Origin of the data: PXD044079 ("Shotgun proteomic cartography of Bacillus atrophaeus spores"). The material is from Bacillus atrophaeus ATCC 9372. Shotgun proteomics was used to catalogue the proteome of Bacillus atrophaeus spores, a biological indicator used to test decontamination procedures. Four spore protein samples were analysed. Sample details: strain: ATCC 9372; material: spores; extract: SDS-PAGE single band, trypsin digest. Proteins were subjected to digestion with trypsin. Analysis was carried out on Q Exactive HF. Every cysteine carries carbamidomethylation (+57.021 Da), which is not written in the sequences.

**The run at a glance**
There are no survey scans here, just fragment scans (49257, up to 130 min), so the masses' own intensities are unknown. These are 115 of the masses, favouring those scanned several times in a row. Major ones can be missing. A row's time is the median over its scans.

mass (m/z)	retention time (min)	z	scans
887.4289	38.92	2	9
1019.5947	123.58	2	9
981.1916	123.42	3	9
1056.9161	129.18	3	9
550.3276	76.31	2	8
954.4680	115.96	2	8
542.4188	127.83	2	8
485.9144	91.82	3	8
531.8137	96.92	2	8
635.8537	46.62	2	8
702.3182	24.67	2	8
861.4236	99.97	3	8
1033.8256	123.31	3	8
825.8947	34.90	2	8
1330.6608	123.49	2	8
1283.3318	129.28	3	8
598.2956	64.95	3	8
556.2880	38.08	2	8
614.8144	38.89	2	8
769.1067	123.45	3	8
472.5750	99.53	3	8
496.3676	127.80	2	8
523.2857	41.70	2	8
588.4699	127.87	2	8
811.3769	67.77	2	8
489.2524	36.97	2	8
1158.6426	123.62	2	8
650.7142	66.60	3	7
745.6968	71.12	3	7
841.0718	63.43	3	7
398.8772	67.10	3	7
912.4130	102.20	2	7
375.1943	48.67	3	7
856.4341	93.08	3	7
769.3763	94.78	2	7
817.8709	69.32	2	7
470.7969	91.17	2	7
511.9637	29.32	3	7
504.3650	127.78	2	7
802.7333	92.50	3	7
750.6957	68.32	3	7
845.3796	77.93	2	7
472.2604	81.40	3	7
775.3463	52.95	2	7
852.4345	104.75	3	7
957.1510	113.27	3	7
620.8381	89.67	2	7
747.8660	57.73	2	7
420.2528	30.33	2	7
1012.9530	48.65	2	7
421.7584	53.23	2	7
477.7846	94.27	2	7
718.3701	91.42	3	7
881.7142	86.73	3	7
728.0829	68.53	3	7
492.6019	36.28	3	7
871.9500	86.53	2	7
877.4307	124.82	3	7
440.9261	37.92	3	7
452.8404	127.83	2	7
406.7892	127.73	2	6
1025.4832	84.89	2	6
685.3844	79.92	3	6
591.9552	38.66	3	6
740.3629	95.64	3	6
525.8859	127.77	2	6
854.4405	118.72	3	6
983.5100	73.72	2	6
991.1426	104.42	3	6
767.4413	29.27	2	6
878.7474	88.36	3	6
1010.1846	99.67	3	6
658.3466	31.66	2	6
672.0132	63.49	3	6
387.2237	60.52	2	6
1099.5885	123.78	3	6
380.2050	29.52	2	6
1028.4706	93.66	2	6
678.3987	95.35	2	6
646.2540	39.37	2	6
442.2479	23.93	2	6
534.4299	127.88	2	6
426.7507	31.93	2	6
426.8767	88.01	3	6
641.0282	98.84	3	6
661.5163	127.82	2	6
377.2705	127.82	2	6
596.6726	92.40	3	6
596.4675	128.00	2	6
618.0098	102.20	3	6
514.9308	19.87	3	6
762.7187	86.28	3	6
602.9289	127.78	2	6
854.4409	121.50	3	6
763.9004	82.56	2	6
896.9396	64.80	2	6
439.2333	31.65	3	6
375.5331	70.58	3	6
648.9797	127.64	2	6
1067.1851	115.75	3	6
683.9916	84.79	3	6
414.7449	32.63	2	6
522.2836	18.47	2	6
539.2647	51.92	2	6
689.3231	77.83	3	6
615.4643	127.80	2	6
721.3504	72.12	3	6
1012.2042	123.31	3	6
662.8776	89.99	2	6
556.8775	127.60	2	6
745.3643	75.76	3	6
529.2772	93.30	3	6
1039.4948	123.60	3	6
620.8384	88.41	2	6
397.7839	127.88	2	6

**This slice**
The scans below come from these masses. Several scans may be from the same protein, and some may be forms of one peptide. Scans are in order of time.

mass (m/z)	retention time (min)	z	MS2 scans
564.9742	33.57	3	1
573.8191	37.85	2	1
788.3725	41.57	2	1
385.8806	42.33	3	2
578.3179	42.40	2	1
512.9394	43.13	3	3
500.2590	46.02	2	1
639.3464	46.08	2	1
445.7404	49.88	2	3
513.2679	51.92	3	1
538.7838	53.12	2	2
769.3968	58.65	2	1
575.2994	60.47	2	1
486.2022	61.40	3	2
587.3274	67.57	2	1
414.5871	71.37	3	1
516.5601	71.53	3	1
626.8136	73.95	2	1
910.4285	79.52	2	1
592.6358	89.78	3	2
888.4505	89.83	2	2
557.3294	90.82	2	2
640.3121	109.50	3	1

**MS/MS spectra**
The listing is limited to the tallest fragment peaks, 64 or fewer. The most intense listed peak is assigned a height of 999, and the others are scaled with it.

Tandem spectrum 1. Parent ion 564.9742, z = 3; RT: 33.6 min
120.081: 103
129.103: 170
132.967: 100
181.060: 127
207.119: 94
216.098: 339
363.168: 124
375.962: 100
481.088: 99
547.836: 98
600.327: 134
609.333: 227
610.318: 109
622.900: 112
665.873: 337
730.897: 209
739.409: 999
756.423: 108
Peptide call: SQFLQNGHHILSRR
Match probability: 60%
What each peak is:
120.081: 103 immonium F
129.103: 170 ?
132.967: 100 ?
181.060: 127 ?
207.119: 94 ?
216.098: 339 b2
363.168: 124 b3
375.962: 100 ?
481.088: 99 ?
547.836: 98 ?
600.327: 134 y10-H2O++
609.333: 227 y10++
610.318: 109 ?
622.900: 112 ?
665.873: 337 y11++
730.897: 209 y12-NH3++
739.409: 999 y12++
756.423: 108 ?

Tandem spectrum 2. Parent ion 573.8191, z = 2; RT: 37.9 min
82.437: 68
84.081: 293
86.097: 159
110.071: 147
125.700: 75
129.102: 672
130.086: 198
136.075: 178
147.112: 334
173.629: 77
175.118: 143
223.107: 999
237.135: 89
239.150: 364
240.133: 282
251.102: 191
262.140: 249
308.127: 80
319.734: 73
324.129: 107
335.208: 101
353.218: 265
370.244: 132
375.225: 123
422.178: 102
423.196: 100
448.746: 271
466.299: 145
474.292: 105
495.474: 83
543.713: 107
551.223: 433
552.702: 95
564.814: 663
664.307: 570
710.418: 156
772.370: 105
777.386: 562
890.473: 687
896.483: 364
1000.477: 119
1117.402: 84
Peptide call: QKLLIECSR
Match probability: 99%
What each peak is:
82.437: 68 ?
84.081: 293 immonium K-NH3
86.097: 159 immonium L/I
110.071: 147 ?
125.700: 75 ?
129.102: 672 ?
130.086: 198 ?
136.075: 178 ?
147.112: 334 ?
173.629: 77 ?
175.118: 143 y1
223.107: 999 ?
237.135: 89 ?
239.150: 364 b2-H2O
240.133: 282 b2-NH3
251.102: 191 ?
262.140: 249 ?
308.127: 80 ?
319.734: 73 ?
324.129: 107 ?
335.208: 101 ?
353.218: 265 b3-NH3
370.244: 132 b3
375.225: 123 ?
422.178: 102 y3
423.196: 100 ?
448.746: 271 ?
466.299: 145 b4-NH3
474.292: 105 ?
495.474: 83 ?
543.713: 107 ?
551.223: 433 y4
552.702: 95 ?
564.814: 663 prec-H2O++
664.307: 570 y5
710.418: 156 ?
772.370: 105 ?
777.386: 562 y6
890.473: 687 y7
896.483: 364 ?
1000.477: 119 ?
1117.402: 84 ?
Probable co-eluting peptide: SYGEHVVLDK (2+), giving y1 = 147.112; b2 = 251.102; y2 = 262.140; y3 = 375.225; y4 = 474.292; y6 = 710.418; y8 = 896.483

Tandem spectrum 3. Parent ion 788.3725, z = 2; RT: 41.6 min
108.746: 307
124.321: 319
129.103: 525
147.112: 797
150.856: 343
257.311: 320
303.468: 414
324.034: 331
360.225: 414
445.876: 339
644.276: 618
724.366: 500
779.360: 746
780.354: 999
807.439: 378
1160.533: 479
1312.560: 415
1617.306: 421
Peptide call: unassigned

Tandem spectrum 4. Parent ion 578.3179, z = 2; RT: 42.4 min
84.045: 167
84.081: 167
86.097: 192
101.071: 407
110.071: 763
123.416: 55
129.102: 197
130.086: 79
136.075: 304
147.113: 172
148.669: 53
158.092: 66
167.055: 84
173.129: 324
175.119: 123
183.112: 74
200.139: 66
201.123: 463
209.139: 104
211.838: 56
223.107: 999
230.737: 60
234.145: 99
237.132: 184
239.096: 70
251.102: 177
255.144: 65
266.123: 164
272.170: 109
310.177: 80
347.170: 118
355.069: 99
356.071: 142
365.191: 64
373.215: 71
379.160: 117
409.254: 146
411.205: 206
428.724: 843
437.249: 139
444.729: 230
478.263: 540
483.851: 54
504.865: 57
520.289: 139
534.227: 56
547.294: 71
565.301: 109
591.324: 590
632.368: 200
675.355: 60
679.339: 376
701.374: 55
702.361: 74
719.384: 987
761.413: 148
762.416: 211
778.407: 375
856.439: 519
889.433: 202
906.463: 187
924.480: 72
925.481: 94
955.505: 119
Peptide call: SLVHQAFTPR
Match probability: 99%
What each peak is:
84.045: 167 immonium Q-NH3
84.081: 167 ?
86.097: 192 immonium L/I
101.071: 407 immonium Q
110.071: 763 immonium H
123.416: 55 ?
129.102: 197 ?
130.086: 79 ?
136.075: 304 ?
147.113: 172 ?
148.669: 53 ?
158.092: 66 y1-NH3
167.055: 84 ?
173.129: 324 a2
175.119: 123 y1
183.112: 74 b2-H2O
200.139: 66 ?
201.123: 463 b2
209.139: 104 internal VH-CO
211.838: 56 ?
223.107: 999 ?
230.737: 60 ?
234.145: 99 ?
237.132: 184 internal VH
239.096: 70 ?
251.102: 177 ?
255.144: 65 y2-NH3
266.123: 164 internal HQ
272.170: 109 y2
310.177: 80 ?
347.170: 118 internal QAF
355.069: 99 ?
356.071: 142 ?
365.191: 64 internal VHQ
373.215: 71 y3
379.160: 117 ?
409.254: 146 a4
411.205: 206 ?
428.724: 843 y7++
437.249: 139 b4
444.729: 230 ?
478.263: 540 y8++
483.851: 54 ?
504.865: 57 ?
520.289: 139 y4
534.227: 56 ?
547.294: 71 b5-H2O
565.301: 109 b5
591.324: 590 y5
632.368: 200 ?
675.355: 60 ?
679.339: 376 ?
701.374: 55 y6-H2O
702.361: 74 y6-NH3
719.384: 987 y6
761.413: 148 ?
762.416: 211 ?
778.407: 375 ?
856.439: 519 y7
889.433: 202 ?
906.463: 187 ?
924.480: 72 ?
925.481: 94 ?
955.505: 119 y8
Probable co-eluting peptide: SYQVSNPAYK (2+), giving y1 = 147.113; b2 = 251.102; y2 = 310.177; b3 = 379.160; y6 = 679.339; y7 = 778.407; y8 = 906.463

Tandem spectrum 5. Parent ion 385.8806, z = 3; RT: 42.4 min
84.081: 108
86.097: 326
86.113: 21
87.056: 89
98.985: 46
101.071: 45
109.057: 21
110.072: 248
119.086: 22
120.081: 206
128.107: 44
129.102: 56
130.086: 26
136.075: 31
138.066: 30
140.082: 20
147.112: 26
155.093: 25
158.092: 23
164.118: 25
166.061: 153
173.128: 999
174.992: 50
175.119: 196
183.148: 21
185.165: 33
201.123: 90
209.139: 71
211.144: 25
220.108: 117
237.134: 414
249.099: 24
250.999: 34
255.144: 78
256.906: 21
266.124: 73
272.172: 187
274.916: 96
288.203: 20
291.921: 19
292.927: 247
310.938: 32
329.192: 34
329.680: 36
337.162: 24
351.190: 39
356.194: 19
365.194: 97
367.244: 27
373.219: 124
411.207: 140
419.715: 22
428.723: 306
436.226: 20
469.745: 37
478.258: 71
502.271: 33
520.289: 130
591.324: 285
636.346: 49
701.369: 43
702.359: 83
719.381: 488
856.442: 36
The same neutral mass as scan 4, at another charge and at about the same time. Shared peaks include scan 4's y2, y3, y4, y5, y6, y7, y7++ and y8++.
Peptide call: SLVHQAFTPR
Match probability: 99%
What each peak is:
84.081: 108 ?
86.097: 326 immonium L/I
86.113: 21 ?
87.056: 89 ?
98.985: 46 ?
101.071: 45 immonium Q
109.057: 21 ?
110.072: 248 immonium H
119.086: 22 ?
120.081: 206 immonium F
128.107: 44 ?
129.102: 56 ?
130.086: 26 ?
136.075: 31 ?
138.066: 30 ?
140.082: 20 ?
147.112: 26 ?
155.093: 25 ?
158.092: 23 y1-NH3
164.118: 25 ?
166.061: 153 ?
173.128: 999 a2
174.992: 50 ?
175.119: 196 y1
183.148: 21 ?
185.165: 33 ?
201.123: 90 b2
209.139: 71 internal VH-CO
211.144: 25 ?
220.108: 117 ?
237.134: 414 internal VH
249.099: 24 ?
250.999: 34 ?
255.144: 78 y2-NH3
256.906: 21 ?
266.124: 73 internal HQ
272.172: 187 y2
274.916: 96 ?
288.203: 20 ?
291.921: 19 ?
292.927: 247 ?
310.938: 32 ?
329.192: 34 ?
329.680: 36 ?
337.162: 24 internal HQA
351.190: 39 y6-H2O++
356.194: 19 y3-NH3
365.194: 97 internal VHQ
367.244: 27 ?
373.219: 124 y3
411.207: 140 ?
419.715: 22 y7-H2O++
428.723: 306 y7++
436.226: 20 internal VHQA
469.745: 37 y8-NH3++
478.258: 71 y8++
502.271: 33 ?
520.289: 130 y4
591.324: 285 y5
636.346: 49 b6
701.369: 43 y6-H2O
702.359: 83 y6-NH3
719.381: 488 y6
856.442: 36 y7

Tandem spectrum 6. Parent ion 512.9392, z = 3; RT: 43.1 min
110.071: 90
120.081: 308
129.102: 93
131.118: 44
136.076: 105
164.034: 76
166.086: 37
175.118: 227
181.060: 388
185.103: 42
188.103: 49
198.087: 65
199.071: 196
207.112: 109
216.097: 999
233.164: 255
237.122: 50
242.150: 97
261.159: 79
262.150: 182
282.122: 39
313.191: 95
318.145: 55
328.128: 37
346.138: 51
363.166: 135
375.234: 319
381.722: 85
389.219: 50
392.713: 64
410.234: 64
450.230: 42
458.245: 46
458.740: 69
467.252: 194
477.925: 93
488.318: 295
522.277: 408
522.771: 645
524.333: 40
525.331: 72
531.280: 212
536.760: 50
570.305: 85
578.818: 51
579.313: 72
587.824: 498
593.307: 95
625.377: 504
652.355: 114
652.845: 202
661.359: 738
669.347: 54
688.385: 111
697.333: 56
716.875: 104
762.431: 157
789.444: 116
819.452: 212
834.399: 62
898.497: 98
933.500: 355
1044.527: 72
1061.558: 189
Peptide call: SQFLQNGHHILSR
Match probability: 99%
What each peak is:
110.071: 90 immonium H
120.081: 308 immonium F
129.102: 93 ?
131.118: 44 ?
136.076: 105 ?
164.034: 76 ?
166.086: 37 ?
175.118: 227 y1
181.060: 388 ?
185.103: 42 ?
188.103: 49 a2
198.087: 65 b2-H2O
199.071: 196 b2-NH3
207.112: 109 ?
216.097: 999 b2
233.164: 255 internal FL-CO
237.122: 50 ?
242.150: 97 internal LQ
261.159: 79 internal FL
262.150: 182 y2
282.122: 39 ?
313.191: 95 y5++
318.145: 55 ?
328.128: 37 ?
346.138: 51 b3-NH3
363.166: 135 b3
375.234: 319 y3
381.722: 85 y6++
389.219: 50 internal QFL
392.713: 64 ?
410.234: 64 y7++
450.230: 42 ?
458.245: 46 ?
458.740: 69 y8-NH3++
467.252: 194 y8++
477.925: 93 ?
488.318: 295 y4
522.277: 408 y9-H2O++
522.771: 645 y9-NH3++
524.333: 40 ?
525.331: 72 ?
531.280: 212 y9++
536.760: 50 ?
570.305: 85 ?
578.818: 51 y10-H2O++
579.313: 72 y10-NH3++
587.824: 498 y10++
593.307: 95 ?
625.377: 504 y5
652.355: 114 y11-H2O++
652.845: 202 y11-NH3++
661.359: 738 y11++
669.347: 54 ?
688.385: 111 ?
697.333: 56 ?
716.875: 104 y12-NH3++
762.431: 157 y6
789.444: 116 ?
819.452: 212 y7
834.399: 62 ?
898.497: 98 ?
933.500: 355 y8
1044.527: 72 y9-NH3
1061.558: 189 y9

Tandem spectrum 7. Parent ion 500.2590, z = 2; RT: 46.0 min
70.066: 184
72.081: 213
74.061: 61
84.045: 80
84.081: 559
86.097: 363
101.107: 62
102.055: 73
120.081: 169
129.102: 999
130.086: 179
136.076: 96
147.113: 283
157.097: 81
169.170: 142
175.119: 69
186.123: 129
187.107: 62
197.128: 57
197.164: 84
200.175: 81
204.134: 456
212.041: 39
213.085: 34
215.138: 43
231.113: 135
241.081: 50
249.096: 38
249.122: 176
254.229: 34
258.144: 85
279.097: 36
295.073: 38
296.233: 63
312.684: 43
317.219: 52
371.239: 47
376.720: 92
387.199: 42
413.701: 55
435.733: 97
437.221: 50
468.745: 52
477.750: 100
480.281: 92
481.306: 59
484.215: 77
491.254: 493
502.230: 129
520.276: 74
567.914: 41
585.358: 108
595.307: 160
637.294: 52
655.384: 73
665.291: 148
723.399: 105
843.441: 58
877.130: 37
Peptide call: EFKDYIGK
Match probability: 99%
What each peak is:
70.066: 184 ?
72.081: 213 ?
74.061: 61 ?
84.045: 80 immonium E-H2O
84.081: 559 immonium K-NH3
86.097: 363 immonium L/I
101.107: 62 immonium K
102.055: 73 a1
120.081: 169 immonium F
129.102: 999 y1-H2O
130.086: 179 y1-NH3
136.076: 96 immonium Y
147.113: 283 y1
157.097: 81 ?
169.170: 142 ?
175.119: 69 ?
186.123: 129 y2-H2O
187.107: 62 y2-NH3
197.128: 57 ?
197.164: 84 ?
200.175: 81 ?
204.134: 456 y2
212.041: 39 ?
213.085: 34 ?
215.138: 43 ?
231.113: 135 ?
241.081: 50 ?
249.096: 38 ?
249.122: 176 a2
254.229: 34 ?
258.144: 85 ?
279.097: 36 internal DY
295.073: 38 ?
296.233: 63 ?
312.684: 43 ?
317.219: 52 y3
371.239: 47 ?
376.720: 92 ?
387.199: 42 b3-H2O
413.701: 55 ?
435.733: 97 ?
437.221: 50 ?
468.745: 52 ?
477.750: 100 ?
480.281: 92 y4
481.306: 59 ?
484.215: 77 ?
491.254: 493 prec-H2O++
502.230: 129 b4-H2O
520.276: 74 internal KDYI
567.914: 41 ?
585.358: 108 ?
595.307: 160 y5
637.294: 52 ?
655.384: 73 ?
665.291: 148 b5-H2O
723.399: 105 y6
843.441: 58 ?
877.130: 37 ?

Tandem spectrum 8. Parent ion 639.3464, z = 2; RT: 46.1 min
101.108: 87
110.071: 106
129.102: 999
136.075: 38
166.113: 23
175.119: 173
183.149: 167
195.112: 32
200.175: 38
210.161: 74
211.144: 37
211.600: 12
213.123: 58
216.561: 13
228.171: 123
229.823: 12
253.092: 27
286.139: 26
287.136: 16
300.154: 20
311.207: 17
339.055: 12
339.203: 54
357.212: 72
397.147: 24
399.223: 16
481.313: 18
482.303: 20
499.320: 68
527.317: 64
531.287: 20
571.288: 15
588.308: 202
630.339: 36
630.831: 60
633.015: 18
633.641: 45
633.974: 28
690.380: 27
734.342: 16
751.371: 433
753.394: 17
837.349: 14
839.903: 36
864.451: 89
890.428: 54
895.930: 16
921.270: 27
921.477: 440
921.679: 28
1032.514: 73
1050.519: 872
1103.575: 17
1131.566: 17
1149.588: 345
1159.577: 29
Peptide call: KVEGIYGNIER
Match probability: 99%
What each peak is:
101.108: 87 a1
110.071: 106 ?
129.102: 999 ?
136.075: 38 immonium Y
166.113: 23 ?
175.119: 173 y1
183.149: 167 ?
195.112: 32 ?
200.175: 38 a2
210.161: 74 b2-H2O
211.144: 37 b2-NH3
211.600: 12 ?
213.123: 58 ?
216.561: 13 ?
228.171: 123 b2
229.823: 12 ?
253.092: 27 ?
286.139: 26 internal VEG
287.136: 16 y2-NH3
300.154: 20 internal EGI
311.207: 17 ?
339.055: 12 ?
339.203: 54 b3-H2O
357.212: 72 b3
397.147: 24 ?
399.223: 16 internal VEGI
481.313: 18 ?
482.303: 20 ?
499.320: 68 a5
527.317: 64 b5
531.287: 20 y4
571.288: 15 y5-NH3
588.308: 202 y5
630.339: 36 prec-H2O++
630.831: 60 prec-NH3++
633.015: 18 ?
633.641: 45 ?
633.974: 28 ?
690.380: 27 b6
734.342: 16 y6-NH3
751.371: 433 y6
753.394: 17 ?
837.349: 14 ?
839.903: 36 ?
864.451: 89 y7
890.428: 54 ?
895.930: 16 ?
921.270: 27 ?
921.477: 440 y8
921.679: 28 ?
1032.514: 73 y9-H2O
1050.519: 872 y9
1103.575: 17 b10
1131.566: 17 y10-H2O
1149.588: 345 y10
1159.577: 29 ?

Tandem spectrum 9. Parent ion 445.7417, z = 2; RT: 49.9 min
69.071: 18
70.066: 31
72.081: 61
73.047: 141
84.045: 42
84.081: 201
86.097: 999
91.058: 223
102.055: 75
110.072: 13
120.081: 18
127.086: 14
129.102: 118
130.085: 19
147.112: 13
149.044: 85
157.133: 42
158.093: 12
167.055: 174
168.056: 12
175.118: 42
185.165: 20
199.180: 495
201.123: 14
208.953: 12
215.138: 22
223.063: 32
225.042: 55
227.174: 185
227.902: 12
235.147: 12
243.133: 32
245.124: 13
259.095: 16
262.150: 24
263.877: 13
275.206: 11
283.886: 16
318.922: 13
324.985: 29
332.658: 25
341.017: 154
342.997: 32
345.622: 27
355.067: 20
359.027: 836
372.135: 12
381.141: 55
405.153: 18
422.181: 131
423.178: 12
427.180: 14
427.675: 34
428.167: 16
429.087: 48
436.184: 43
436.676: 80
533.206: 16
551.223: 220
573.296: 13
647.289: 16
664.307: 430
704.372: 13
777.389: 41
Compared with scan 2, the neutral mass is about 256.15 Da lighter. The peaks in common include scan 2's y1, y3, y4, y5 and y6.
Peptide call: LLIECSR
Match probability: 99%
What each peak is:
69.071: 18 ?
70.066: 31 ?
72.081: 61 ?
73.047: 141 ?
84.045: 42 immonium E-H2O
84.081: 201 ?
86.097: 999 immonium L/I
91.058: 223 ?
102.055: 75 immonium E
110.072: 13 ?
120.081: 18 ?
127.086: 14 ?
129.102: 118 ?
130.085: 19 ?
147.112: 13 ?
149.044: 85 ?
157.133: 42 ?
158.093: 12 y1-NH3
167.055: 174 ?
168.056: 12 ?
175.118: 42 y1
185.165: 20 ?
199.180: 495 a2
201.123: 14 ?
208.953: 12 ?
215.138: 22 internal IE-CO
223.063: 32 ?
225.042: 55 ?
227.174: 185 b2
227.902: 12 ?
235.147: 12 ?
243.133: 32 internal IE
245.124: 13 y2-NH3
259.095: 16 ?
262.150: 24 y2
263.877: 13 ?
275.206: 11 ?
283.886: 16 ?
318.922: 13 ?
324.985: 29 ?
332.658: 25 y5++
341.017: 154 ?
342.997: 32 ?
345.622: 27 ?
355.067: 20 ?
359.027: 836 ?
372.135: 12 ?
381.141: 55 ?
405.153: 18 y3-NH3
422.181: 131 y3
423.178: 12 ?
427.180: 14 ?
427.675: 34 ?
428.167: 16 ?
429.087: 48 ?
436.184: 43 ?
436.676: 80 ?
533.206: 16 ?
551.223: 220 y4
573.296: 13 ?
647.289: 16 ?
664.307: 430 y5
704.372: 13 ?
777.389: 41 y6

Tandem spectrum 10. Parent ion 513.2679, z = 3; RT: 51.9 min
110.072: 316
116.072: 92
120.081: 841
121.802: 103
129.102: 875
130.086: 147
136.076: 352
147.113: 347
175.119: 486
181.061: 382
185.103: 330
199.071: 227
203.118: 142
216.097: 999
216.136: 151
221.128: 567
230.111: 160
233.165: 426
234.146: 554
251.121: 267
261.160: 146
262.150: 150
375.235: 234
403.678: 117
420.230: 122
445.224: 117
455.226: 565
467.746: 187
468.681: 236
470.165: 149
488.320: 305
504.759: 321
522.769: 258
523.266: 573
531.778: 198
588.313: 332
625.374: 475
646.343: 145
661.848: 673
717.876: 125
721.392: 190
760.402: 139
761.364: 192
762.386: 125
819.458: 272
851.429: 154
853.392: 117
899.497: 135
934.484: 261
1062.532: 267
Compared with scan 6, the neutral mass is about 0.99 Da heavier. The peaks in common include scan 6's b2, y1, y2, y3, y4, y5 and y7. Shifted by that mass, divided by the ion's charge: that scan's y8 to 934.484, y8++ to 467.746, y9 to 1062.532, y9++ to 531.778, y10++ to 588.313.
Peptide call: SQFLQN(deam)GHHILSR
Match probability: 99%
What each peak is:
110.072: 316 immonium H
116.072: 92 ?
120.081: 841 immonium F
121.802: 103 ?
129.102: 875 ?
130.086: 147 ?
136.076: 352 ?
147.113: 347 ?
175.119: 486 y1
181.061: 382 ?
185.103: 330 ?
199.071: 227 b2-NH3
203.118: 142 ?
216.097: 999 b2
216.136: 151 ?
221.128: 567 ?
230.111: 160 ?
233.165: 426 internal FL-CO
234.146: 554 ?
251.121: 267 ?
261.160: 146 internal FL
262.150: 150 y2
375.235: 234 y3
403.678: 117 ?
420.230: 122 ?
445.224: 117 ?
455.226: 565 ?
467.746: 187 y8++
468.681: 236 ?
470.165: 149 ?
488.320: 305 y4
504.759: 321 ?
522.769: 258 y9-H2O++
523.266: 573 y9-NH3++
531.778: 198 y9++
588.313: 332 y10++
625.374: 475 y5
646.343: 145 ?
661.848: 673 y11++
717.876: 125 ?
721.392: 190 ?
760.402: 139 ?
761.364: 192 ?
762.386: 125 ?
819.458: 272 y7
851.429: 154 ?
853.392: 117 ?
899.497: 135 ?
934.484: 261 y8
1062.532: 267 y9

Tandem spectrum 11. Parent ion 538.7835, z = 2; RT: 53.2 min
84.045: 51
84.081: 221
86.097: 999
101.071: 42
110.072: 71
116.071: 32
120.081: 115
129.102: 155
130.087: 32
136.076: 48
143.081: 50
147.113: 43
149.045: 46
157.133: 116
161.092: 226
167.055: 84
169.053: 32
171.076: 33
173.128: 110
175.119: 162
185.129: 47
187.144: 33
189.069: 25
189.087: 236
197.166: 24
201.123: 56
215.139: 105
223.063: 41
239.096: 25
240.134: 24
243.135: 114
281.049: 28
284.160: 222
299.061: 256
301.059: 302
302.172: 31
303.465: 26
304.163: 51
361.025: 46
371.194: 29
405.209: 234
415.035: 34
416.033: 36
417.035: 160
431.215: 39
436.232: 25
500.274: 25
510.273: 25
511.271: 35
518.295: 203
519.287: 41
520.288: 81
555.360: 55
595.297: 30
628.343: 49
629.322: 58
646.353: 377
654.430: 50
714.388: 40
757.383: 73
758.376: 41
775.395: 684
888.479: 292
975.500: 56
Peptide call: TSIEQITER
Match probability: 99%
What each peak is:
84.045: 51 immonium E-H2O
84.081: 221 ?
86.097: 999 immonium L/I
101.071: 42 immonium Q
110.072: 71 ?
116.071: 32 ?
120.081: 115 ?
129.102: 155 ?
130.087: 32 ?
136.076: 48 ?
143.081: 50 ?
147.113: 43 ?
149.045: 46 ?
157.133: 116 ?
161.092: 226 a2
167.055: 84 ?
169.053: 32 ?
171.076: 33 b2-H2O
173.128: 110 internal SI-CO
175.119: 162 y1
185.129: 47 ?
187.144: 33 internal IT-CO
189.069: 25 ?
189.087: 236 b2
197.166: 24 ?
201.123: 56 internal SI
215.139: 105 internal IT
223.063: 41 ?
239.096: 25 ?
240.134: 24 ?
243.135: 114 internal IE
281.049: 28 ?
284.160: 222 b3-H2O
299.061: 256 ?
301.059: 302 ?
302.172: 31 b3
303.465: 26 ?
304.163: 51 y2
361.025: 46 ?
371.194: 29 internal IEQ
405.209: 234 y3
415.035: 34 ?
416.033: 36 ?
417.035: 160 ?
431.215: 39 b4
436.232: 25 y7-NH3++
500.274: 25 ?
510.273: 25 ?
511.271: 35 ?
518.295: 203 y4
519.287: 41 ?
520.288: 81 ?
555.360: 55 ?
595.297: 30 ?
628.343: 49 y5-H2O
629.322: 58 y5-NH3
646.353: 377 y5
654.430: 50 ?
714.388: 40 ?
757.383: 73 y6-H2O
758.376: 41 ?
775.395: 684 y6
888.479: 292 y7
975.500: 56 ?

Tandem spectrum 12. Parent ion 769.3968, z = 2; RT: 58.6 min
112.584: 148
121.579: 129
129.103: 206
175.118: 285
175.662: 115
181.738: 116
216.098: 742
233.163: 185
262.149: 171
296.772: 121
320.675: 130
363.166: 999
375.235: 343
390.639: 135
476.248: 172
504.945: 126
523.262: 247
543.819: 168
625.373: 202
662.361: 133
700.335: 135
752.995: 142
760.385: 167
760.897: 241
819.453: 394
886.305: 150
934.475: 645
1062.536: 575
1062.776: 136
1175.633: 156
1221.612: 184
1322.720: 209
The same neutral mass as scan 10, at another charge, but 7 min later. The peaks in common include that scan's b2, y1, y2, y3, y5, y7, y8 and y9.
Peptide call: SQFLQN(deam)GHHILSR
Match probability: 99%
What each peak is:
112.584: 148 ?
121.579: 129 ?
129.103: 206 ?
175.118: 285 y1
175.662: 115 ?
181.738: 116 ?
216.098: 742 b2
233.163: 185 ?
262.149: 171 y2
296.772: 121 ?
320.675: 130 ?
363.166: 999 b3
375.235: 343 y3
390.639: 135 ?
476.248: 172 b4
504.945: 126 ?
523.262: 247 y9-NH3++
543.819: 168 ?
625.373: 202 y5
662.361: 133 ?
700.335: 135 ?
752.995: 142 ?
760.385: 167 prec-H2O++
760.897: 241 prec-NH3++
819.453: 394 y7
886.305: 150 ?
934.475: 645 y8
1062.536: 575 y9
1062.776: 136 ?
1175.633: 156 y10
1221.612: 184 ?
1322.720: 209 y11

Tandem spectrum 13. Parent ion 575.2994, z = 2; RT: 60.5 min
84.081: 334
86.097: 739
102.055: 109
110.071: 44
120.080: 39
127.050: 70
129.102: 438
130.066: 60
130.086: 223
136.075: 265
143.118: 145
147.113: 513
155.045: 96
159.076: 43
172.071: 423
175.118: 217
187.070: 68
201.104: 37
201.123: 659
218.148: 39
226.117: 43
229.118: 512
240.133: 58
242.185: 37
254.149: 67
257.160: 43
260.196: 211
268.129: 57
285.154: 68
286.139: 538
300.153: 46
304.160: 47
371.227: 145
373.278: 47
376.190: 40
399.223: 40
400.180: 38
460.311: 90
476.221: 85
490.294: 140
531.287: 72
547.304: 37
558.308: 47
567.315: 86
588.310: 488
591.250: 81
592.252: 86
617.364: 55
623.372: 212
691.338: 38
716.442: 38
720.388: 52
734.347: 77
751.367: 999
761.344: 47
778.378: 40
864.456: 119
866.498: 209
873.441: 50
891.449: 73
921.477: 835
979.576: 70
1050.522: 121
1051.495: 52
Relative to scan 8, this peptide measures about 128.09 Da lighter. Shared peaks include scan 8's y1, y4, y5, y6, y7, y8 and y9. Shifted by that mass: that scan's b3 to 229.118 (b2 here), b5 to 399.223 (b4 here).
Peptide call: VEGIYGNIER
Match probability: 99%
What each peak is:
84.081: 334 ?
86.097: 739 immonium L/I
102.055: 109 immonium E
110.071: 44 ?
120.080: 39 ?
127.050: 70 ?
129.102: 438 ?
130.066: 60 ?
130.086: 223 ?
136.075: 265 immonium Y
143.118: 145 ?
147.113: 513 ?
155.045: 96 ?
159.076: 43 internal EG-CO
172.071: 423 ?
175.118: 217 y1
187.070: 68 internal EG
201.104: 37 ?
201.123: 659 a2
218.148: 39 ?
226.117: 43 ?
229.118: 512 b2
240.133: 58 ?
242.185: 37 ?
254.149: 67 ?
257.160: 43 ?
260.196: 211 ?
268.129: 57 b3-H2O
285.154: 68 ?
286.139: 538 b3
300.153: 46 internal EGI
304.160: 47 y2
371.227: 145 a4
373.278: 47 ?
376.190: 40 y6++
399.223: 40 b4
400.180: 38 ?
460.311: 90 ?
476.221: 85 ?
490.294: 140 ?
531.287: 72 y4
547.304: 37 ?
558.308: 47 ?
567.315: 86 ?
588.310: 488 y5
591.250: 81 ?
592.252: 86 ?
617.364: 55 ?
623.372: 212 ?
691.338: 38 ?
716.442: 38 ?
720.388: 52 ?
734.347: 77 y6-NH3
751.367: 999 y6
761.344: 47 ?
778.378: 40 ?
864.456: 119 y7
866.498: 209 ?
873.441: 50 ?
891.449: 73 ?
921.477: 835 y8
979.576: 70 ?
1050.522: 121 y9
1051.495: 52 ?
Probable co-eluting peptide: GNLDKYSLLK (2+), giving y1 = 147.113; b2 = 172.071; y2 = 260.196; b3 = 285.154; y3 = 373.278; b4 = 400.180; y4 = 460.311; y5 = 623.372; b6 = 691.338; y7 = 866.498; y8 = 979.576

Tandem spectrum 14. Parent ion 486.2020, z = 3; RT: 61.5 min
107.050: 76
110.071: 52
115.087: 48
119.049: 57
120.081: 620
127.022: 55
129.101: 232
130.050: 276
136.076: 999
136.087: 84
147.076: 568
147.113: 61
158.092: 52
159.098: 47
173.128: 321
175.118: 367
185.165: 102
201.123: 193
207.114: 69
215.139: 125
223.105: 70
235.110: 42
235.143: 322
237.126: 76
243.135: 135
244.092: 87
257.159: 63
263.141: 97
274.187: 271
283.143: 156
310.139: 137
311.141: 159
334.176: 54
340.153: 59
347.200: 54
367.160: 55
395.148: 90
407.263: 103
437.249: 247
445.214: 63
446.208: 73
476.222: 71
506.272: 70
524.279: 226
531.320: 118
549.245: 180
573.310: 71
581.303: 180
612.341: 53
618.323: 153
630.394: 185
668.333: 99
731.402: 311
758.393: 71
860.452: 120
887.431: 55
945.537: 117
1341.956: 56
Peptide call: unidentified

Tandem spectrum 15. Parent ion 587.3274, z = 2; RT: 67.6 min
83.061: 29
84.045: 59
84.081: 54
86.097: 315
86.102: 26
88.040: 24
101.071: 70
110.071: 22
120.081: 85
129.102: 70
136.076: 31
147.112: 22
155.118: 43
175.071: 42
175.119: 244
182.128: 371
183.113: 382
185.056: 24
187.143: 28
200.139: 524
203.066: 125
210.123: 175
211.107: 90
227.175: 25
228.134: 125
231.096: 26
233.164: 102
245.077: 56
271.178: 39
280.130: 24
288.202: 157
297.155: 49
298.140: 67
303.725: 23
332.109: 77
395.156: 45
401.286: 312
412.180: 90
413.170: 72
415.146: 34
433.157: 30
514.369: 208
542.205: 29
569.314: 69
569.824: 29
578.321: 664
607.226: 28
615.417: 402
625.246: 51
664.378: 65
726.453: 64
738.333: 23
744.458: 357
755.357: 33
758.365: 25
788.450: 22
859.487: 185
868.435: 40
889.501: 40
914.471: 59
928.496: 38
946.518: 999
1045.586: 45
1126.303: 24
Peptide call: QVSDETIIIR
Match probability: 99%
What each peak is:
83.061: 29 ?
84.045: 59 immonium E-H2O
84.081: 54 ?
86.097: 315 immonium L/I
86.102: 26 ?
88.040: 24 immonium D
101.071: 70 a1
110.071: 22 ?
120.081: 85 ?
129.102: 70 ?
136.076: 31 ?
147.112: 22 ?
155.118: 43 ?
175.071: 42 internal SD-CO
175.119: 244 y1
182.128: 371 ?
183.113: 382 ?
185.056: 24 internal SD-H2O
187.143: 28 ?
200.139: 524 a2
203.066: 125 internal SD
210.123: 175 b2-H2O
211.107: 90 b2-NH3
227.175: 25 internal II
228.134: 125 b2
231.096: 26 internal ET
233.164: 102 ?
245.077: 56 internal DE
271.178: 39 y2-NH3
280.130: 24 ?
288.202: 157 y2
297.155: 49 b3-H2O
298.140: 67 b3-NH3
303.725: 23 ?
332.109: 77 internal SDE
395.156: 45 ?
401.286: 312 y3
412.180: 90 b4-H2O
413.170: 72 b4-NH3
415.146: 34 ?
433.157: 30 internal SDET
514.369: 208 y4
542.205: 29 b5-NH3
569.314: 69 ?
569.824: 29 ?
578.321: 664 prec-H2O++
607.226: 28 ?
615.417: 402 y5
625.246: 51 ?
664.378: 65 ?
726.453: 64 y6-H2O
738.333: 23 ?
744.458: 357 y6
755.357: 33 b7-H2O
758.365: 25 ?
788.450: 22 ?
859.487: 185 y7
868.435: 40 b8-H2O
889.501: 40 ?
914.471: 59 ?
928.496: 38 ?
946.518: 999 y8
1045.586: 45 y9
1126.303: 24 ?

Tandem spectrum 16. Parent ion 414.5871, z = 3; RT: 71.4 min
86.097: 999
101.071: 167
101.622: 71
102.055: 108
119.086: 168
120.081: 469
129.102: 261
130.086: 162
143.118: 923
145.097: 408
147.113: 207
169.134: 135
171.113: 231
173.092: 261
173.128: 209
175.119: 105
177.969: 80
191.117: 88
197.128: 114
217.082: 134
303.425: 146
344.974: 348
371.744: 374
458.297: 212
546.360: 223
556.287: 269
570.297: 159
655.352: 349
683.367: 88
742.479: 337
Peptide call: GLESLPVSLAKK
Match probability: 90%
What each peak is:
86.097: 999 immonium L/I
101.071: 167 ?
101.622: 71 ?
102.055: 108 immonium E
119.086: 168 ?
120.081: 469 ?
129.102: 261 y1-H2O
130.086: 162 y1-NH3
143.118: 923 a2
145.097: 408 ?
147.113: 207 y1
169.134: 135 internal PV-CO
171.113: 231 b2
173.092: 261 ?
173.128: 209 ?
175.119: 105 ?
177.969: 80 ?
191.117: 88 ?
197.128: 114 internal PV
217.082: 134 internal ES
303.425: 146 ?
344.974: 348 ?
371.744: 374 y7++
458.297: 212 ?
546.360: 223 y5
556.287: 269 ?
570.297: 159 ?
655.352: 349 ?
683.367: 88 ?
742.479: 337 y7

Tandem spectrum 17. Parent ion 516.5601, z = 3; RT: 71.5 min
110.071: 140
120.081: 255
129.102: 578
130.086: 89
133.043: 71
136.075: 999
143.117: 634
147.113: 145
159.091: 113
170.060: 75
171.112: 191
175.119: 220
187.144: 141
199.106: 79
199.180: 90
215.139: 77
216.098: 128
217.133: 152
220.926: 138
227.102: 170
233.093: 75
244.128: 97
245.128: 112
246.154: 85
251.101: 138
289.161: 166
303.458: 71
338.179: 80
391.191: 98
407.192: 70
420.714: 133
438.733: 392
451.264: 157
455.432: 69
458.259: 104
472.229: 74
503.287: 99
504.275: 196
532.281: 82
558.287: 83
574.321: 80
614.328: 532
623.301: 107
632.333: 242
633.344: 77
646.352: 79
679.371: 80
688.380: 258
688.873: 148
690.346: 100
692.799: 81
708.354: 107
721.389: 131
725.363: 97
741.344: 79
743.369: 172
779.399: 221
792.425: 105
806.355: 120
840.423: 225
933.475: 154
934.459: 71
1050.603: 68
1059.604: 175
Peptide call: YDDCMAFLKDNR
Match probability: 90%
What each peak is:
110.071: 140 ?
120.081: 255 immonium F
129.102: 578 ?
130.086: 89 ?
133.043: 71 immonium C(cam)
136.075: 999 immonium Y
143.117: 634 ?
147.113: 145 ?
159.091: 113 ?
170.060: 75 ?
171.112: 191 ?
175.119: 220 y1
187.144: 141 ?
199.106: 79 ?
199.180: 90 ?
215.139: 77 ?
216.098: 128 ?
217.133: 152 ?
220.926: 138 ?
227.102: 170 ?
233.093: 75 ?
244.128: 97 ?
245.128: 112 ?
246.154: 85 ?
251.101: 138 a2
289.161: 166 y2
303.458: 71 ?
338.179: 80 ?
391.191: 98 ?
407.192: 70 ?
420.714: 133 ?
438.733: 392 ?
451.264: 157 ?
455.432: 69 ?
458.259: 104 ?
472.229: 74 ?
503.287: 99 ?
504.275: 196 ?
532.281: 82 y4
558.287: 83 ?
574.321: 80 ?
614.328: 532 ?
623.301: 107 ?
632.333: 242 ?
633.344: 77 ?
646.352: 79 ?
679.371: 80 ?
688.380: 258 ?
688.873: 148 ?
690.346: 100 ?
692.799: 81 y11++
708.354: 107 ?
721.389: 131 ?
725.363: 97 ?
741.344: 79 ?
743.369: 172 ?
779.399: 221 ?
792.425: 105 y6
806.355: 120 ?
840.423: 225 ?
933.475: 154 ?
934.459: 71 ?
1050.603: 68 ?
1059.604: 175 ?

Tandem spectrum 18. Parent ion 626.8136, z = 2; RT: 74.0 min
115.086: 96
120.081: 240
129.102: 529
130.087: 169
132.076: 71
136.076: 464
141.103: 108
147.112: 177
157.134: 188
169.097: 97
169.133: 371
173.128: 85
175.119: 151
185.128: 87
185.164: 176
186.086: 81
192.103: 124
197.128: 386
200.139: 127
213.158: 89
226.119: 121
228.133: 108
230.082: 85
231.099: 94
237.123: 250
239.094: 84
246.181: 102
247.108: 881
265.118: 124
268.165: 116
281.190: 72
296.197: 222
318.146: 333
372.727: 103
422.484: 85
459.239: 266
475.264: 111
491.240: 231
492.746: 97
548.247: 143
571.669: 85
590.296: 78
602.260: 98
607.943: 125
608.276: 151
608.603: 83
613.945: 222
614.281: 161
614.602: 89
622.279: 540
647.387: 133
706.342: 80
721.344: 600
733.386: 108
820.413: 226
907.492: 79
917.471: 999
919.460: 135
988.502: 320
Peptide call: YTAPVVMMANR
Match probability: 99%
What each peak is:
115.086: 96 ?
120.081: 240 ?
129.102: 529 ?
130.087: 169 ?
132.076: 71 ?
136.076: 464 immonium Y
141.103: 108 internal AP-CO
147.112: 177 ?
157.134: 188 ?
169.097: 97 internal AP
169.133: 371 internal PV-CO
173.128: 85 ?
175.119: 151 y1
185.128: 87 ?
185.164: 176 ?
186.086: 81 internal AN
192.103: 124 ?
197.128: 386 internal PV
200.139: 127 ?
213.158: 89 ?
226.119: 121 ?
228.133: 108 ?
230.082: 85 ?
231.099: 94 ?
237.123: 250 a2
239.094: 84 ?
246.181: 102 ?
247.108: 881 b2-H2O
265.118: 124 b2
268.165: 116 internal APV
281.190: 72 ?
296.197: 222 internal PVV
318.146: 333 b3-H2O
372.727: 103 ?
422.484: 85 ?
459.239: 266 y8++
475.264: 111 ?
491.240: 231 y4
492.746: 97 ?
548.247: 143 ?
571.669: 85 ?
590.296: 78 ?
602.260: 98 ?
607.943: 125 ?
608.276: 151 ?
608.603: 83 ?
613.945: 222 ?
614.281: 161 ?
614.602: 89 ?
622.279: 540 y5
647.387: 133 ?
706.342: 80 ?
721.344: 600 y6
733.386: 108 ?
820.413: 226 y7
907.492: 79 ?
917.471: 999 y8
919.460: 135 ?
988.502: 320 y9

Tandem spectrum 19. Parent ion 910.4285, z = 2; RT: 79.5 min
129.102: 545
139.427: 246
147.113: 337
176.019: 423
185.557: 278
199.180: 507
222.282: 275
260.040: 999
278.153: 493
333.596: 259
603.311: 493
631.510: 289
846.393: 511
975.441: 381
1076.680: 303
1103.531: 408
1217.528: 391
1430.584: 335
Peptide call: LLDDMEKENEPDIMK
Match probability: 90%
What each peak is:
129.102: 545 y1-H2O
139.427: 246 ?
147.113: 337 y1
176.019: 423 ?
185.557: 278 ?
199.180: 507 a2
222.282: 275 ?
260.040: 999 ?
278.153: 493 y2
333.596: 259 ?
603.311: 493 y5
631.510: 289 ?
846.393: 511 y7
975.441: 381 y8
1076.680: 303 ?
1103.531: 408 y9
1217.528: 391 b10
1430.584: 335 ?

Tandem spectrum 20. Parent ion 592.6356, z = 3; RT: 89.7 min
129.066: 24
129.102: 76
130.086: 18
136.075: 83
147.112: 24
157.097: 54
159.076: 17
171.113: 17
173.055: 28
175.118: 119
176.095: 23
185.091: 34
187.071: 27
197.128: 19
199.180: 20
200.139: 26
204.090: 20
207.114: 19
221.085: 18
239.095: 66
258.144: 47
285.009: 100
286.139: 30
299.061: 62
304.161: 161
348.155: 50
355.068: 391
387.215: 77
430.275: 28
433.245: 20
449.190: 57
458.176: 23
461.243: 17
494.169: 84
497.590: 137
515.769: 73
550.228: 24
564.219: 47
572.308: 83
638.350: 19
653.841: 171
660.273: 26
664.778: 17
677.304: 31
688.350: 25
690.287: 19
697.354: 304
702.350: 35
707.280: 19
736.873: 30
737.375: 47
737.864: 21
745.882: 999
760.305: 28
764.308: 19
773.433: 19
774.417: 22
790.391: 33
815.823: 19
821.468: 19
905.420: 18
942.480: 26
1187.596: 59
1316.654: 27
Peptide call: DGIPSYLAADRLAEER
Match probability: 99%
What each peak is:
129.066: 24 ?
129.102: 76 ?
130.086: 18 ?
136.075: 83 immonium Y
147.112: 24 ?
157.097: 54 internal PS-CO
159.076: 17 internal AD-CO
171.113: 17 internal GI
173.055: 28 b2
175.118: 119 y1
176.095: 23 ?
185.091: 34 internal PS
187.071: 27 internal AD
197.128: 19 ?
199.180: 20 ?
200.139: 26 ?
204.090: 20 ?
207.114: 19 ?
221.085: 18 ?
239.095: 66 ?
258.144: 47 a3
285.009: 100 ?
286.139: 30 b3
299.061: 62 ?
304.161: 161 y2
348.155: 50 internal PSY
355.068: 391 ?
387.215: 77 y6++
430.275: 28 ?
433.245: 20 ?
449.190: 57 ?
458.176: 23 ?
461.243: 17 ?
494.169: 84 ?
497.590: 137 y13+++
515.769: 73 y9++
550.228: 24 ?
564.219: 47 ?
572.308: 83 y10++
638.350: 19 ?
653.841: 171 y11++
660.273: 26 ?
664.778: 17 ?
677.304: 31 ?
688.350: 25 y12-H2O++
690.287: 19 ?
697.354: 304 y12++
702.350: 35 ?
707.280: 19 ?
736.873: 30 b14++
737.375: 47 y13-NH3++
737.864: 21 ?
745.882: 999 y13++
760.305: 28 ?
764.308: 19 ?
773.433: 19 ?
774.417: 22 ?
790.391: 33 ?
815.823: 19 ?
821.468: 19 ?
905.420: 18 ?
942.480: 26 ?
1187.596: 59 ?
1316.654: 27 ?

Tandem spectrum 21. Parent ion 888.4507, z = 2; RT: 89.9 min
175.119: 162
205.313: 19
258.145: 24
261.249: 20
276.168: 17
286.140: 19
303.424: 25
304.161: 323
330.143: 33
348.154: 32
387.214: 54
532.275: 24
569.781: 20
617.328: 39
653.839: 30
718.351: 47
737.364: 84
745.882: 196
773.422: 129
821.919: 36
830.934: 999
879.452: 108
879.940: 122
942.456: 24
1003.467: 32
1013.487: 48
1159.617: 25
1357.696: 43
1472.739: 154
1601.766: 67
The same neutral mass as scan 20, in a different charge state and at about the same time. Shared peaks include scan 20's b3, y1, y2, y11++ and y13++.
Peptide call: DGIPSYLAADRLAEER
Match probability: 90%
What each peak is:
175.119: 162 y1
205.313: 19 ?
258.145: 24 a3
261.249: 20 ?
276.168: 17 ?
286.140: 19 b3
303.424: 25 ?
304.161: 323 y2
330.143: 33 internal PSY-H2O
348.154: 32 internal PSY
387.214: 54 ?
532.275: 24 internal PSYLA
569.781: 20 ?
617.328: 39 y5
653.839: 30 y11++
718.351: 47 ?
737.364: 84 y13-NH3++
745.882: 196 y13++
773.422: 129 y6
821.919: 36 y15-H2O++
830.934: 999 y15++
879.452: 108 prec-H2O++
879.940: 122 prec-NH3++
942.456: 24 y8-NH3
1003.467: 32 b10
1013.487: 48 y9-NH3
1159.617: 25 ?
1357.696: 43 ?
1472.739: 154 b14
1601.766: 67 b15

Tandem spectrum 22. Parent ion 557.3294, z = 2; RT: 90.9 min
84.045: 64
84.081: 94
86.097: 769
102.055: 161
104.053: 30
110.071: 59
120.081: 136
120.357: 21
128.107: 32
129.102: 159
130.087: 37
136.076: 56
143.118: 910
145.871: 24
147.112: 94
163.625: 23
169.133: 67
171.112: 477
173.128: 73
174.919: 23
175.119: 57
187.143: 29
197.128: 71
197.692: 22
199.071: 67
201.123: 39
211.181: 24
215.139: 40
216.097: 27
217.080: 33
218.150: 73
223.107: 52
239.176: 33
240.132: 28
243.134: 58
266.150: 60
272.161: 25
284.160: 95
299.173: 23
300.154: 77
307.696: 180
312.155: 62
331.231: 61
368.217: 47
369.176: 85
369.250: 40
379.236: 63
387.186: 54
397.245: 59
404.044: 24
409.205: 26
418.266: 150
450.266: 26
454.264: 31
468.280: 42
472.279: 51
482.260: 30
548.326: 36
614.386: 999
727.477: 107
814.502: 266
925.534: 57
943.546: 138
Relative to scan 16, this peptide measures about 128.10 Da lighter. Shared peaks include that scan's b2 and y1. Moved by the same mass, divided by the ion's charge: that scan's y5 to 418.266 (y4 here), y7 to 614.386 (y6 here), y7++ to 307.696 (y6++ here).
Peptide call: GLESLPVSLAK
Match probability: 99%
What each peak is:
84.045: 64 immonium E-H2O
84.081: 94 immonium K-NH3
86.097: 769 immonium L/I
102.055: 161 immonium E
104.053: 30 ?
110.071: 59 ?
120.081: 136 ?
120.357: 21 ?
128.107: 32 ?
129.102: 159 y1-H2O
130.087: 37 y1-NH3
136.076: 56 ?
143.118: 910 a2
145.871: 24 ?
147.112: 94 y1
163.625: 23 ?
169.133: 67 internal PV-CO
171.112: 477 b2
173.128: 73 ?
174.919: 23 ?
175.119: 57 ?
187.143: 29 ?
197.128: 71 internal PV
197.692: 22 ?
199.071: 67 internal ES-H2O
201.123: 39 y2-NH3
211.181: 24 ?
215.139: 40 internal LE-CO
216.097: 27 ?
217.080: 33 internal ES
218.150: 73 y2
223.107: 52 ?
239.176: 33 ?
240.132: 28 ?
243.134: 58 internal LE
266.150: 60 internal PVS-H2O
272.161: 25 a3
284.160: 95 internal PVS
299.173: 23 ?
300.154: 77 b3
307.696: 180 y6++
312.155: 62 ?
331.231: 61 y3
368.217: 47 ?
369.176: 85 b4-H2O
369.250: 40 ?
379.236: 63 ?
387.186: 54 b4
397.245: 59 internal SLPV
404.044: 24 ?
409.205: 26 ?
418.266: 150 y4
450.266: 26 ?
454.264: 31 ?
468.280: 42 internal PVSLA
472.279: 51 y9++
482.260: 30 b5-H2O
548.326: 36 prec-H2O++
614.386: 999 y6
727.477: 107 y7
814.502: 266 y8
925.534: 57 y9-H2O
943.546: 138 y9

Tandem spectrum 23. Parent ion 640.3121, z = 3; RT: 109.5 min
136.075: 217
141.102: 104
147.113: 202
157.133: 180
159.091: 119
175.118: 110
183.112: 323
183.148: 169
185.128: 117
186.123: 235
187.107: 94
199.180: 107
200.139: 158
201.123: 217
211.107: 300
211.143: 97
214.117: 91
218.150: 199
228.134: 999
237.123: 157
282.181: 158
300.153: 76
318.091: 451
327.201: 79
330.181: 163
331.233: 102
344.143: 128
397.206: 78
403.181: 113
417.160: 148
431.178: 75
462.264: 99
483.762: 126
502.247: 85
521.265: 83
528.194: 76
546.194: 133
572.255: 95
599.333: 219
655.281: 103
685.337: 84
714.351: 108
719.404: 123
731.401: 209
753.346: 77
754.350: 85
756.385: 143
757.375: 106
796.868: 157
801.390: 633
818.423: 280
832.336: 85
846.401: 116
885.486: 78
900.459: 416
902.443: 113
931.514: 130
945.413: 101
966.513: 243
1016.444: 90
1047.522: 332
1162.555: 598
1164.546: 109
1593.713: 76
Peptide call: LNVSDDIDFVSDHMLAK
Match probability: 99%
What each peak is:
136.075: 217 ?
141.102: 104 ?
147.113: 202 y1
157.133: 180 internal LA-CO
159.091: 119 ?
175.118: 110 ?
183.112: 323 ?
183.148: 169 ?
185.128: 117 internal LA
186.123: 235 internal NV-CO
187.107: 94 internal VS
199.180: 107 ?
200.139: 158 a2
201.123: 217 y2-NH3
211.107: 300 b2-NH3
211.143: 97 ?
214.117: 91 internal NV
218.150: 199 y2
228.134: 999 b2
237.123: 157 ?
282.181: 158 ?
300.153: 76 ?
318.091: 451 internal SDD
327.201: 79 b3
330.181: 163 ?
331.233: 102 y3
344.143: 128 internal DDI
397.206: 78 b4-NH3
403.181: 113 ?
417.160: 148 internal VSDD
431.178: 75 internal SDDI
462.264: 99 ?
483.762: 126 ?
502.247: 85 ?
521.265: 83 ?
528.194: 76 ?
546.194: 133 ?
572.255: 95 ?
599.333: 219 y5
655.281: 103 ?
685.337: 84 ?
714.351: 108 y6
719.404: 123 ?
731.401: 209 ?
753.346: 77 y13++
754.350: 85 ?
756.385: 143 ?
757.375: 106 b7
796.868: 157 y14++
801.390: 633 y7
818.423: 280 ?
832.336: 85 ?
846.401: 116 y15++
885.486: 78 ?
900.459: 416 y8
902.443: 113 ?
931.514: 130 ?
945.413: 101 ?
966.513: 243 ?
1016.444: 90 ?
1047.522: 332 y9
1162.555: 598 y10
1164.546: 109 ?
1593.713: 76 ?

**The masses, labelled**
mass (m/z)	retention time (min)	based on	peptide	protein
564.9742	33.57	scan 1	SQFLQNGHHILSRR (uncertain)	Leucine dehydrogenase (A0ABM5LYN3), if the peptide is right
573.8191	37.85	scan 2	QKLLIECSR	Spore coat protein (Insoluble fraction) (A0ABM5LV10)
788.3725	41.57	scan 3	no label	-
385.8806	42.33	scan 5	SLVHQAFTPR	Cytochrome P450 of bacillaene metabolism (A0ABN3ZBQ5)
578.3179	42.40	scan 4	SLVHQAFTPR	Cytochrome P450 of bacillaene metabolism (A0ABN3ZBQ5)
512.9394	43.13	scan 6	SQFLQNGHHILSR	Leucine dehydrogenase (A0ABM5LYN3)
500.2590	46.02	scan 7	EFKDYIGK	Cytochrome P450 of bacillaene metabolism (A0ABN3ZBQ5)
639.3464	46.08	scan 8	KVEGIYGNIER	Leucine dehydrogenase (A0ABM5LYN3)
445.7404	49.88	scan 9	LLIECSR	Spore coat protein (Insoluble fraction) (A0ABM5LV10)
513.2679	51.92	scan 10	SQFLQN(deam)GHHILSR	Leucine dehydrogenase (A0ABM5LYN3)
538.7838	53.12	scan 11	TSIEQITER	Cytochrome P450 of bacillaene metabolism (A0ABN3ZBQ5)
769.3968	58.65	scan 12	SQFLQN(deam)GHHILSR	Leucine dehydrogenase (A0ABM5LYN3)
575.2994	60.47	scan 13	VEGIYGNIER	Leucine dehydrogenase (A0ABM5LYN3)
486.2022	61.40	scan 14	no label	-
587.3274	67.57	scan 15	QVSDETIIIR	Spore coat protein (Insoluble fraction) (A0ABM5LV10)
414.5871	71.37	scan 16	GLESLPVSLAKK	Cytochrome P450 of bacillaene metabolism (A0ABN3ZBQ5)
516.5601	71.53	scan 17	YDDCMAFLKDNR	Cytochrome P450 of bacillaene metabolism (A0ABN3ZBQ5)
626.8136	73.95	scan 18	YTAPVVMMANR	Cytochrome P450 of bacillaene metabolism (A0ABN3ZBQ5)
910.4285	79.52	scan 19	LLDDMEKENEPDIMK	Cytochrome P450 of bacillaene metabolism (A0ABN3ZBQ5)
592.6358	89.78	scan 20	DGIPSYLAADRLAEER	Leucine dehydrogenase (A0ABM5LYN3)
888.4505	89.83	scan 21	DGIPSYLAADRLAEER	Leucine dehydrogenase (A0ABM5LYN3)
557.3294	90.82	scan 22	GLESLPVSLAK	Cytochrome P450 of bacillaene metabolism (A0ABN3ZBQ5)
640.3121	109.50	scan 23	LNVSDDIDFVSDHMLAK	Cytochrome P450 of bacillaene metabolism (A0ABN3ZBQ5)

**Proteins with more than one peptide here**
- Scans 2, 9 and 15: 3 peptides of Spore coat protein (Insoluble fraction) (BATR1942_03525, A0ABM5LV10). These scans cover residues 60-69 and 128-136 of its 168 residues.
- Scans 4, 5, 7, 11, 16, 17, 18, 19, 22 and 23: 9 peptides of Cytochrome P450 of bacillaene metabolism (BATR1942_06420, A0ABN3ZBQ5). These scans cover residues 50-61, 78-94, 104-113, 120-143, 192-199, 284-294 and 395-406 of its 413 residues.
- Scans 6, 8, 10, 12, 13, 20 and 21: 4 peptides of Leucine dehydrogenase (BATR1942_10345, A0ABM5LYN3). These scans cover residues 309-319, 327-342 and 351-363 of its 364 residues. Scan 1 may belong here too.